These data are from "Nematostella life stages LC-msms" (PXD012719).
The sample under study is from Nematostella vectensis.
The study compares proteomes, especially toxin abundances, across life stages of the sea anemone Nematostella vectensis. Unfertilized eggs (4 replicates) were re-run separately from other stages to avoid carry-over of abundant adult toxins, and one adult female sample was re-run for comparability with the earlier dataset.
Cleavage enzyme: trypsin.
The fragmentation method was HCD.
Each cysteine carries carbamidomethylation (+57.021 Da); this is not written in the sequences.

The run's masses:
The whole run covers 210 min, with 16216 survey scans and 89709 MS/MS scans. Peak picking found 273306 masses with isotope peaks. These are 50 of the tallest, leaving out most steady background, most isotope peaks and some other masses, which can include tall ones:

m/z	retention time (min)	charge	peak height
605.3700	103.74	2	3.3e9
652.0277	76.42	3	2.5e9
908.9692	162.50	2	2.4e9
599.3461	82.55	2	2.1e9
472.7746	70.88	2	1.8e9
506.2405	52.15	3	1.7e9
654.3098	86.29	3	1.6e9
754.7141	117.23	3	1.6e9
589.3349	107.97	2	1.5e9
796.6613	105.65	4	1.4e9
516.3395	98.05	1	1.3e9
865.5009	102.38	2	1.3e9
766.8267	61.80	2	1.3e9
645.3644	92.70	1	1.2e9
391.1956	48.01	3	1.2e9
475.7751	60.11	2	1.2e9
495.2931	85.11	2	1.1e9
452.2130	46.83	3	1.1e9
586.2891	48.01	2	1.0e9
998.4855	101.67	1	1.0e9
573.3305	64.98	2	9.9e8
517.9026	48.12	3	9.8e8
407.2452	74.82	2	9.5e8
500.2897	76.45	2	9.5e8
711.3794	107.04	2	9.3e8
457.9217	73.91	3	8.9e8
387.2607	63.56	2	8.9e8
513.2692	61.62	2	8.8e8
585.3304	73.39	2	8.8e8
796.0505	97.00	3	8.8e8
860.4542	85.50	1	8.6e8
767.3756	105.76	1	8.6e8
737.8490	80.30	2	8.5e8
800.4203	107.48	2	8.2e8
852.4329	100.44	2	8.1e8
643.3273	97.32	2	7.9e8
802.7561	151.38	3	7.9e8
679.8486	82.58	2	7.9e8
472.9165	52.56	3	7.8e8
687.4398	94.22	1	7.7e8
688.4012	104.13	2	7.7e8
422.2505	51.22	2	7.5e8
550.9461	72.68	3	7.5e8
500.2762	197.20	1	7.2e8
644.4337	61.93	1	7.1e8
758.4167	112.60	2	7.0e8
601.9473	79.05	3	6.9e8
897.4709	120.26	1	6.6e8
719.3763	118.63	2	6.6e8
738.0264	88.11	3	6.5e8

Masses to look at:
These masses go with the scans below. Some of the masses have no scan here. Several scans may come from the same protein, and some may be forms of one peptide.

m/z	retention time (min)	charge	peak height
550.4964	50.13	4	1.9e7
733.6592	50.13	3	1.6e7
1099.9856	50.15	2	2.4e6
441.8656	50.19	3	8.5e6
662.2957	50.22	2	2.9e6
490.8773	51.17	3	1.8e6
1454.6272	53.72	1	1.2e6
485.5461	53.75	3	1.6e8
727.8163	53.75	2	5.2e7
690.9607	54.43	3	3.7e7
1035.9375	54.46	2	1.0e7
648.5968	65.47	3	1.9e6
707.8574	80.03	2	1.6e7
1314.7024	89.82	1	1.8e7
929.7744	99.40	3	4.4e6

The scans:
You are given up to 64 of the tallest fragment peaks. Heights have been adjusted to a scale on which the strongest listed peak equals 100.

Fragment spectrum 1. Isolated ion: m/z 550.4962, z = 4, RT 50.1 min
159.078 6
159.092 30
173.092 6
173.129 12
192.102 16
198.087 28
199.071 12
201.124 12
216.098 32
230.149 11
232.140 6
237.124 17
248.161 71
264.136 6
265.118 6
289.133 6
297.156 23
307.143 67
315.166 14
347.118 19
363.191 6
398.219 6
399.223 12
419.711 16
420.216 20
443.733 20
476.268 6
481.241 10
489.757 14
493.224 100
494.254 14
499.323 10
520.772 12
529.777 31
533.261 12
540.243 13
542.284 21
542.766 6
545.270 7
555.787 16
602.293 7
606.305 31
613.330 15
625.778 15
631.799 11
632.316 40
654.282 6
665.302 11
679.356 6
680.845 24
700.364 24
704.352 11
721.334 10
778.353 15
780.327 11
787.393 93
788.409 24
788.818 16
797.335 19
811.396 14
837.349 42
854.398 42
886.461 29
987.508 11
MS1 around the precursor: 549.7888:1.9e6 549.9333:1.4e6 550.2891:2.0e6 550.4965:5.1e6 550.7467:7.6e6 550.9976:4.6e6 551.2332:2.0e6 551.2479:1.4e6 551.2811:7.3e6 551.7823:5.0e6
Fragment annotation: 307.143 [y2 +CK], 493.224 [y3 +W], 606.305 [y4 +I], 721.334 [y5 +D], 778.353 [y6 +G], 499.323 [b4], 481.241 [b8++], 625.778 [b10++ +CE], 654.282 [b11++ +G], 797.335 [b14++ +NGD], 289.133 [y2-H2O], 788.818 [b14-NH3++], 159.092 [imm(W)]
Leading candidate: KKLESTNCCEGNGDIWCK [99%]
Protein: Cysteine and glycine-rich protein (muscle Lim 1.2, I2G9D7)

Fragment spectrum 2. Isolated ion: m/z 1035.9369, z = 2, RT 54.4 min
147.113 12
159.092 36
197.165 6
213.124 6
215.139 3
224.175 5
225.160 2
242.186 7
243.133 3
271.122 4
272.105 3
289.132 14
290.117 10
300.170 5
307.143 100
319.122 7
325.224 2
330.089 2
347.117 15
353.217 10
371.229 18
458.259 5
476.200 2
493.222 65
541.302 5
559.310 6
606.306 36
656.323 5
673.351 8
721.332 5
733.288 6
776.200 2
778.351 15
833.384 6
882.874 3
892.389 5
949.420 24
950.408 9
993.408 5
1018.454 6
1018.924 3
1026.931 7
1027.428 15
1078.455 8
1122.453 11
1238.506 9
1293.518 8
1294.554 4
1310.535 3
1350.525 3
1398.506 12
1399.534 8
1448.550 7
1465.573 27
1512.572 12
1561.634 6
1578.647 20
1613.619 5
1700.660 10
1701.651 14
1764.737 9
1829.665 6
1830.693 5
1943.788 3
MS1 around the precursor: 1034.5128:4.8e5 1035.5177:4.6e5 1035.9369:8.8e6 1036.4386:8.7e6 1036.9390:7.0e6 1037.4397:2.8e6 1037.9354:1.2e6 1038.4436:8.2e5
Against scan 1, this peptide measures about 128.10 Da lighter. The peaks in common include that scan's y2, y3, y4, y5 and y6. Shifted by that mass, divided by the ion's charge: that scan's b4 to 371.229 (b3 here), b14++ to 733.288 (b13++ here).
Fragment annotation: 147.113 [y1 +K], 307.143 [y2 +C], 493.222 [y3 +W], 606.306 [y4 +I], 721.332 [y5 +D], 778.351 [y6 +G], 892.389 [y7 +N], 949.420 [y8 +G], 1078.455 [y9 +E], 1238.506 [y10 +C], 1398.506 [y11 +C], 1512.572 [y12 +N], 1613.619 [y13 +T], 1700.660 [y14 +S], 1829.665 [y15 +E], 242.186 [b2 +KL], 371.229 [b3 +E], 458.259 [b4 +S], 559.310 [b5 +T], 673.351 [b6 +N], 833.384 [b7 +C], 993.408 [b8 +C], 1122.453 [b9 +E], 1293.518 [b11 +GN], 1350.525 [b12 +G], 1465.573 [b13 +D], 733.288 [b13++], 1578.647 [b14 +I], 1764.737 [b15 +W], 882.874 [b15++], 289.132 [y2-H2O], 290.117 [y2-NH3], 476.200 [y3-NH3], 224.175 [b2-H2O], 225.160 [b2-NH3], 353.217 [b3-H2O], 541.302 [b5-H2O], 656.323 [b6-NH3], 1448.550 [b13-NH3], 1561.634 [b14-NH3], 1026.931 [precursor-H2O++], 1027.428 [precursor-NH3++], 215.139 [LE-CO internal], 243.133 [LE internal], 300.170 [IW internal], 319.122 [WC-CO internal], 347.117 [WC internal], 159.092 [imm(W)], 1701.651 [y14 iso1]
Leading candidate: KLESTNCCEGNGDIWCK [99%]
Protein: Cysteine and glycine-rich protein (muscle Lim 1.2, I2G9D7)

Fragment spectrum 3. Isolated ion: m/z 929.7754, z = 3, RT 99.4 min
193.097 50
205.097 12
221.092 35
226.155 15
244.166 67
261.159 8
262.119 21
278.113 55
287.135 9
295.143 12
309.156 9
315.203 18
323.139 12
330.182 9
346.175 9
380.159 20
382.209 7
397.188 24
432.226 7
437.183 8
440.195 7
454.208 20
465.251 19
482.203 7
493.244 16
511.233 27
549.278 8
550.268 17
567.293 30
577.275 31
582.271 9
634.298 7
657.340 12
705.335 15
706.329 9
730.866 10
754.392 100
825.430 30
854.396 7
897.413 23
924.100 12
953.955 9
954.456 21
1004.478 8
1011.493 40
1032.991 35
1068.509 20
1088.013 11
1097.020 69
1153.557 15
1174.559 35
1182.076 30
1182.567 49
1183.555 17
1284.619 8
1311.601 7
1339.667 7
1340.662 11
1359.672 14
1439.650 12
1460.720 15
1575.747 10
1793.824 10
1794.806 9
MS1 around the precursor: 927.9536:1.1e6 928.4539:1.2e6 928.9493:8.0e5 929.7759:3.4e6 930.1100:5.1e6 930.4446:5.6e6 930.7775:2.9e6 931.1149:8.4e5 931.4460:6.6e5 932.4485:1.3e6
Fragment annotation: 244.166 [y2 +PK], 315.203 [y3 +A], 657.340 [y6 +PNM], 754.392 [y7 +P], 825.430 [y8 +A], 1011.493 [y10 +GE], 1174.559 [y11 +Y], 1359.672 [y13 +GK], 1460.720 [y14 +T], 730.866 [y14++], 1575.747 [y15 +D], 1793.824 [y17 +SM], 897.413 [y17++], 953.955 [y18++ +L], 1004.478 [y19++ +T], 1032.991 [y20++ +G], 1068.509 [y21++ +A], 1097.020 [y22++ +G], 1153.557 [y23++ +L], 1182.076 [y24++ +G], 221.092 [b2 +GY], 278.113 [b3 +G], 482.203 [b5 +FG], 226.155 [y2-H2O], 1088.013 [y22-H2O++], 577.275 [b6-H2O], 634.298 [b7-H2O], 705.335 [b8-H2O], 193.097 [a2], 454.208 [a5], 924.100 [precursor-NH3+++], 205.097 [GF internal], 262.119 [GFG internal], 287.135 [GAGT internal], 309.156 [PPN internal], 440.195 [PPNM internal], 511.233 [PPNMA internal]
Leading candidate: GYGFGLGAGTLSMDTGKYGEAPPNMAPK [99%]
Protein: Cysteine and glycine-rich protein (muscle Lim 1.2, I2G9D7)

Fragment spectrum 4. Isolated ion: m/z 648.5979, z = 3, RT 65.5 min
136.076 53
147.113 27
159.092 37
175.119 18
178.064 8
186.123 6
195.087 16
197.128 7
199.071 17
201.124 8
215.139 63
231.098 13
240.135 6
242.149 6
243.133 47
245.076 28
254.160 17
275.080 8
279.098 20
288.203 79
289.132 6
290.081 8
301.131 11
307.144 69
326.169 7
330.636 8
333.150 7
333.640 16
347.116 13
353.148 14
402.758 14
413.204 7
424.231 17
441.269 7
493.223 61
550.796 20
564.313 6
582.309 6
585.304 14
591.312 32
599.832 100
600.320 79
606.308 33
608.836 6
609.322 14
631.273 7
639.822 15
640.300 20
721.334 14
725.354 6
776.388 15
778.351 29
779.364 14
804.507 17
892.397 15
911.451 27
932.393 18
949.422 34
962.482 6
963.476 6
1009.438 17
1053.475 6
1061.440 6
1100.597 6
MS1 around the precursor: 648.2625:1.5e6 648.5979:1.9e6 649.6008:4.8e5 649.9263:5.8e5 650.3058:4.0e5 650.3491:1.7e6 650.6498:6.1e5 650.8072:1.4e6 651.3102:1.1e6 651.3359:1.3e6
Fragment annotation: 147.113 [y1 +K], 307.144 [y2 +C], 493.223 [y3 +W], 606.308 [y4 +I], 721.334 [y5 +D], 778.351 [y6 +G], 892.397 [y7 +N], 949.422 [y8 +G], 243.133 [b2 +LE], 289.132 [y2-H2O], 932.393 [y8-NH3], 1061.440 [y9-NH3], 413.204 [b4-H2O], 215.139 [a2], 159.092 [imm(W)]
Leading candidate: LESTNCCEGNGDIWCK via the M+1 peak [99%]
Protein: Cysteine and glycine-rich protein (muscle Lim 1.2, I2G9D7)

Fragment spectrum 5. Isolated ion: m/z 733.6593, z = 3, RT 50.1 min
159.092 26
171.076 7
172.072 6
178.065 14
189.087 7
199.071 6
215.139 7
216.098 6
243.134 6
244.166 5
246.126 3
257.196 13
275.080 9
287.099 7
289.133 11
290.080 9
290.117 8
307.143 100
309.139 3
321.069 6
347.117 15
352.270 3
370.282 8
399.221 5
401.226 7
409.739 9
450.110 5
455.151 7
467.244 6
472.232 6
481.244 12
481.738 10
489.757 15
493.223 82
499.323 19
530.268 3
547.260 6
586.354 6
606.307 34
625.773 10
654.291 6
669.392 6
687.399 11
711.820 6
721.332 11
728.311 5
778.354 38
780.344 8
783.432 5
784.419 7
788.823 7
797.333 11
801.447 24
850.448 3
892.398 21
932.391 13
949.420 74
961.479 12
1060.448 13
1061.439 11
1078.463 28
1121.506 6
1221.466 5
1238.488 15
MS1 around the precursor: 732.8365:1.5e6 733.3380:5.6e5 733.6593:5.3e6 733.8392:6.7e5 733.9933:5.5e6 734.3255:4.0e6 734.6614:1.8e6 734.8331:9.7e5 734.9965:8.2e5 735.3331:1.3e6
Same neutral mass as scan 1, at another charge and at about the same time. Shared peaks include scan 1's b10++, b11++, b14++, y2, y3, y4, y5 and y6.
Fragment annotation: 307.143 [y2 +CK], 493.223 [y3 +W], 606.307 [y4 +I], 721.332 [y5 +D], 778.354 [y6 +G], 892.398 [y7 +N], 949.420 [y8 +G], 1078.463 [y9 +E], 1238.488 [y10 +C], 257.196 [b2 +KK], 370.282 [b3 +L], 499.323 [b4 +E], 586.354 [b5 +S], 687.399 [b6 +T], 801.447 [b7 +N], 401.226 [b7++], 961.479 [b8 +C], 481.244 [b8++], 1121.506 [b9 +C], 625.773 [b10++ +E], 654.291 [b11++ +G], 797.333 [b14++ +NGD], 289.133 [y2-H2O], 290.117 [y2-NH3], 932.391 [y8-NH3], 1060.448 [y9-H2O], 1061.439 [y9-NH3], 1221.466 [y10-NH3], 352.270 [b3-H2O], 669.392 [b6-H2O], 783.432 [b7-H2O], 784.419 [b7-NH3], 472.232 [b8-H2O++], 788.823 [b14-NH3++], 171.076 [ST-H2O internal], 172.072 [GN internal], 189.087 [ST internal], 215.139 [LE-CO internal], 216.098 [TN internal], 243.134 [LE internal], 275.080 [NC internal], 287.099 [NGD internal], 290.080 [CE internal], 321.069 [CC internal], 347.117 [WC internal], 450.110 [CCE internal], 159.092 [imm(W)]
Leading candidate: KKLESTNCCEGNGDIWCK [99%]
Protein: Cysteine and glycine-rich protein (muscle Lim 1.2, I2G9D7)

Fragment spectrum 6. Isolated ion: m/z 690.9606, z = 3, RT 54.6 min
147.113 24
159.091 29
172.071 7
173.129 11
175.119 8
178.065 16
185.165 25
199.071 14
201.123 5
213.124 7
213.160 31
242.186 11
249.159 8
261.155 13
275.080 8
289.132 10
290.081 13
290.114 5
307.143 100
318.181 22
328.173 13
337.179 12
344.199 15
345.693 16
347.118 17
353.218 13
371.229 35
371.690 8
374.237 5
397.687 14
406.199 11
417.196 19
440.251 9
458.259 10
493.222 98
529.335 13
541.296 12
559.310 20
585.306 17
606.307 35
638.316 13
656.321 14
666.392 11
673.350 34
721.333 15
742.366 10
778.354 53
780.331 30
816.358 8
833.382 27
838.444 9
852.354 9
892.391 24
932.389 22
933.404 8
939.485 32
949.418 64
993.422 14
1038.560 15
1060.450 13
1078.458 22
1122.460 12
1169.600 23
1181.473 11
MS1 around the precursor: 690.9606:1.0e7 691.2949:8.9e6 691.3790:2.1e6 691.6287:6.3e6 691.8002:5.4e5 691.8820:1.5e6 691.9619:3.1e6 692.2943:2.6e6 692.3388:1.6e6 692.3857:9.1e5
Same neutral mass as scan 2, in a different charge state and at about the same time. The peaks in common include that scan's y2, y3, y4, y5, y6, y7, y8 and y9.
Fragment annotation: 147.113 [y1 +K], 307.143 [y2 +C], 493.222 [y3 +W], 606.307 [y4 +I], 721.333 [y5 +D], 778.354 [y6 +G], 892.391 [y7 +N], 949.418 [y8 +G], 1078.458 [y9 +E], 242.186 [b2 +KL], 371.229 [b3 +E], 458.259 [b4 +S], 559.310 [b5 +T], 673.350 [b6 +N], 337.179 [b6++], 833.382 [b7 +C], 417.196 [b7++], 1122.460 [b9 +CE], 289.132 [y2-H2O], 290.114 [y2-NH3], 932.389 [y8-NH3], 1060.450 [y9-H2O], 353.218 [b3-H2O], 440.251 [b4-H2O], 541.296 [b5-H2O], 656.321 [b6-NH3], 328.173 [b6-H2O++], 816.358 [b7-NH3], 172.071 [GN internal], 275.080 [NC internal], 290.081 [CE internal], 347.118 [WC internal], 159.091 [imm(W)]
Leading candidate: KLESTNCCEGNGDIWCK [99%]
Protein: Cysteine and glycine-rich protein (muscle Lim 1.2, I2G9D7)

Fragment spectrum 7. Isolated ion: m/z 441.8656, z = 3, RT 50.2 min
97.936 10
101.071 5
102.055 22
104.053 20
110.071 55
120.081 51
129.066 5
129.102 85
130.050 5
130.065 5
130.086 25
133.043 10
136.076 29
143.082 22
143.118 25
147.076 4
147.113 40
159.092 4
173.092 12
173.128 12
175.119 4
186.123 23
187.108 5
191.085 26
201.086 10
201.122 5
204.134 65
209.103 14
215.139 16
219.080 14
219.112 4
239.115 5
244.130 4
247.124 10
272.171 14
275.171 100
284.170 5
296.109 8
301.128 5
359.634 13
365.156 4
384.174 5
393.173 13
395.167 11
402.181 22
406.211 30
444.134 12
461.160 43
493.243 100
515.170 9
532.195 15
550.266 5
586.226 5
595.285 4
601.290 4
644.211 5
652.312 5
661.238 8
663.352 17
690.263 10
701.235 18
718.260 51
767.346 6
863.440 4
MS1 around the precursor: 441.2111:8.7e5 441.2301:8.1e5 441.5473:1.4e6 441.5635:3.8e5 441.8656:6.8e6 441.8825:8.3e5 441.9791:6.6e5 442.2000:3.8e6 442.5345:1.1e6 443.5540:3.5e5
Fragment annotation: 147.113 [y1 +K], 204.134 [y2 +G], 275.171 [y3 +A], 406.211 [y4 +M], 493.243 [y5 +S], 247.124 [y5++], 663.352 [y7 +GI], 461.160 [b3 +CYH], 532.195 [b4 +A], 661.238 [b5 +E], 718.260 [b6 +G], 359.634 [b6++], 129.102 [y1-H2O], 130.086 [y1-NH3], 186.123 [y2-H2O], 187.108 [y2-NH3], 133.043 [a1], 296.109 [a2], 690.263 [a6], 101.071 [AG-CO internal], 129.066 [AG internal], 173.092 [AE-CO internal], 173.128 [IS-CO internal], 191.085 [SM-CO internal], 201.086 [AE internal], 201.122 [IS internal], 209.103 [HA internal], 219.080 [SM internal], 301.128 [YH internal], 395.167 [HAEG internal], 102.055 [imm(E)], 104.053 [imm(M)], 110.071 [imm(H)], 136.076 [imm(Y)]
Leading candidate: CYHAEGISMAGK [99%]
Protein: Cysteine and glycine-rich protein (muscle Lim 1.2, I2G9D7)

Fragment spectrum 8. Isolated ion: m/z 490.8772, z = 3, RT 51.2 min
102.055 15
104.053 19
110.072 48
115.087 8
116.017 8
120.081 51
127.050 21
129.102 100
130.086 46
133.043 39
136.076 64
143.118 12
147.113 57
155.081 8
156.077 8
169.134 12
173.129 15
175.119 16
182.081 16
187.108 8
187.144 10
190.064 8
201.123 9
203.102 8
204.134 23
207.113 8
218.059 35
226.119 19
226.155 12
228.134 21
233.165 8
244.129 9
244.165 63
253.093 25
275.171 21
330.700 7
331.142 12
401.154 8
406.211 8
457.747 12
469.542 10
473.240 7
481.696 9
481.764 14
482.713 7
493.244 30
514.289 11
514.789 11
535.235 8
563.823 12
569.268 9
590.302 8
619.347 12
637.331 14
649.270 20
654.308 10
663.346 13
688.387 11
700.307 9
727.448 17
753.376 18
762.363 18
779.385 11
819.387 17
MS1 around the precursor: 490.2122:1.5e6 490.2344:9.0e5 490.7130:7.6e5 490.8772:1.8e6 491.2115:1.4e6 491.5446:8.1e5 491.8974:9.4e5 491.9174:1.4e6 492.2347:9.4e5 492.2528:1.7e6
Compared with scan 7, this peptide measures about 147.03 Da heavier. The peaks in common include that scan's y1, y2, y3, y4, y5 and y7.
Fragment annotation: 147.113 [y1 +K], 204.134 [y2 +G], 275.171 [y3 +A], 406.211 [y4 +M], 493.244 [y5 +S], 663.346 [y7 +GI], 129.102 [y1-H2O], 130.086 [y1-NH3], 187.108 [y2-NH3], 469.542 [precursor-CH4SO+++], 102.055 [imm(E)], 104.053 [imm(M)], 110.072 [imm(H)], 133.043 [imm(C(cam))], 136.076 [imm(Y)]
Leading candidate: M(ox)CYHAEGISMAGK [98%]
Protein: Cysteine and glycine-rich protein (muscle Lim 1.2, I2G9D7)

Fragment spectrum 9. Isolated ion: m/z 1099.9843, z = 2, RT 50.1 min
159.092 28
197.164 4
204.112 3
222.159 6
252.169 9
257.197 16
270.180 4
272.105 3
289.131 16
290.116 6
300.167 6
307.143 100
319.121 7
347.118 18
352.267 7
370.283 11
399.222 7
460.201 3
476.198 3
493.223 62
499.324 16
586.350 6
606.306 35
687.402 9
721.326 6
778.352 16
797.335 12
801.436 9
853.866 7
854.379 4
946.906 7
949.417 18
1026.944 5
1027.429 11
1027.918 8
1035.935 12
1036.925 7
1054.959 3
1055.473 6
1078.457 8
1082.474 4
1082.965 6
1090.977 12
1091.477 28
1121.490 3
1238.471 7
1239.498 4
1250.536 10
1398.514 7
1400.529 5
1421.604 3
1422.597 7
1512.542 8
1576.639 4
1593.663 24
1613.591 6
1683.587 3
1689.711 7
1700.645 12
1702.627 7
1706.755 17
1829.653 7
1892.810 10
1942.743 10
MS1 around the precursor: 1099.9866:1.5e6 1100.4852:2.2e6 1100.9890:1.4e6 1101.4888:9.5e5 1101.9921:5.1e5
Same neutral mass as scan 1, in a different charge state and at about the same time. Shared peaks include scan 1's b4, b14++, y2, y3, y4, y5 and y6.
Fragment annotation: 307.143 [y2 +CK], 493.223 [y3 +W], 606.306 [y4 +I], 721.326 [y5 +D], 778.352 [y6 +G], 949.417 [y8 +GN], 1078.457 [y9 +E], 1238.471 [y10 +C], 1398.514 [y11 +C], 1512.542 [y12 +N], 1613.591 [y13 +T], 1700.645 [y14 +S], 1829.653 [y15 +E], 1942.743 [y16 +L], 1035.935 [y17++ +K], 257.197 [b2 +KK], 370.283 [b3 +L], 499.324 [b4 +E], 586.350 [b5 +S], 687.402 [b6 +T], 801.436 [b7 +N], 1121.490 [b9 +CC], 1250.536 [b10 +E], 1421.604 [b12 +GN], 1593.663 [b14 +GD], 797.335 [b14++], 1706.755 [b15 +I], 853.866 [b15++], 1892.810 [b16 +W], 946.906 [b16++], 1026.944 [b17++ +C], 289.131 [y2-H2O], 290.116 [y2-NH3], 476.198 [y3-NH3], 1683.587 [y14-NH3], 1027.429 [y17-NH3++], 352.267 [b3-H2O], 1576.639 [b14-NH3], 1689.711 [b15-NH3], 1090.977 [precursor-H2O++], 1091.477 [precursor-NH3++], 300.167 [IW internal], 319.121 [WC-CO internal], 347.118 [WC internal], 460.201 [IWC internal], 159.092 [imm(W)]
Leading candidate: KKLESTNCCEGNGDIWCK [99%]
Protein: Cysteine and glycine-rich protein (muscle Lim 1.2, I2G9D7)

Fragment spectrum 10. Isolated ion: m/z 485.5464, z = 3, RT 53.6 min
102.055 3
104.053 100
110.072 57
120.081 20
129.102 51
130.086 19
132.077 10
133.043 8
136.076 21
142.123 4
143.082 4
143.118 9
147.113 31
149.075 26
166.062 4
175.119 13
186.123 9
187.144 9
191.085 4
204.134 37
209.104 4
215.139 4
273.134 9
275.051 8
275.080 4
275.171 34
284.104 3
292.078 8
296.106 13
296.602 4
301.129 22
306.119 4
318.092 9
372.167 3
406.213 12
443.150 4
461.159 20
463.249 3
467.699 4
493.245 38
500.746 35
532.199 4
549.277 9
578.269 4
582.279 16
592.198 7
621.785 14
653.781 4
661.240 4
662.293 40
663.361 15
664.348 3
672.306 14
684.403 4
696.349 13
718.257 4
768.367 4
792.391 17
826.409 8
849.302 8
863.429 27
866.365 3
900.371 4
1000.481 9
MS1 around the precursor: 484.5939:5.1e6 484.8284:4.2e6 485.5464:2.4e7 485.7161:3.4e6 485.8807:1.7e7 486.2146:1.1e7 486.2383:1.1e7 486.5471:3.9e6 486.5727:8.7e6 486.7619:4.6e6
Relative to scan 8, this peptide measures about 15.99 Da lighter. The peaks in common include that scan's y1, y2, y3, y4 and y5.
Fragment annotation: 147.113 [y1 +K], 204.134 [y2 +G], 275.171 [y3 +A], 406.213 [y4 +M], 493.245 [y5 +S], 792.391 [y8 +EGI], 863.429 [y9 +A], 1000.481 [y10 +H], 500.746 [y10++], 582.279 [y11++ +Y], 662.293 [y12++ +C], 292.078 [b2 +MC], 592.198 [b4 +YH], 296.602 [b4++], 849.302 [b7 +AEG], 129.102 [y1-H2O], 130.086 [y1-NH3], 186.123 [y2-H2O], 653.781 [y12-NH3++], 209.104 [HA internal], 273.134 [YH-CO internal], 301.129 [YH internal], 372.167 [YHA internal], 461.159 [CYH internal], 532.199 [CYHA internal], 102.055 [imm(E)], 104.053 [imm(M)], 110.072 [imm(H)], 133.043 [imm(C(cam))], 136.076 [imm(Y)]
Leading candidate: MCYHAEGISMAGK [99%]
Protein: Cysteine and glycine-rich protein (muscle Lim 1.2, I2G9D7)

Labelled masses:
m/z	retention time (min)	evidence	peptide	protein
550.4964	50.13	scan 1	KKLESTNCCEGNGDIWCK	muscle Lim 1.2
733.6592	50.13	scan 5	KKLESTNCCEGNGDIWCK	muscle Lim 1.2
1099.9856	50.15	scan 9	KKLESTNCCEGNGDIWCK	muscle Lim 1.2
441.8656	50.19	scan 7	CYHAEGISMAGK	muscle Lim 1.2
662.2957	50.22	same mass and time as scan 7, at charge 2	CYHAEGISMAGK	muscle Lim 1.2
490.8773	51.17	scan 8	M(ox)CYHAEGISMAGK	muscle Lim 1.2
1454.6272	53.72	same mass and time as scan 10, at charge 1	MCYHAEGISMAGK	muscle Lim 1.2
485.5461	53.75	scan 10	MCYHAEGISMAGK	muscle Lim 1.2
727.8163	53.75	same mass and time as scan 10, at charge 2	MCYHAEGISMAGK	muscle Lim 1.2
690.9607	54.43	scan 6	KLESTNCCEGNGDIWCK	muscle Lim 1.2
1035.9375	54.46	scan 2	KLESTNCCEGNGDIWCK	muscle Lim 1.2
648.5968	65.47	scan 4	LESTNCCEGNGDIWCK via the M+1 peak	muscle Lim 1.2
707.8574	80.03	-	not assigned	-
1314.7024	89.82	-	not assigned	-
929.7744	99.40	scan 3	GYGFGLGAGTLSMDTGKYGEAPPNMAPK	muscle Lim 1.2

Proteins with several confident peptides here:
- Scans 1, 2, 3, 4, 5, 6, 7, 8, 9 and 10: 6 peptides of Cysteine and glycine-rich protein (muscle Lim 1.2, I2G9D7). These scans cover residues 15-27, 43-60 and 71-98 of its 190 residues.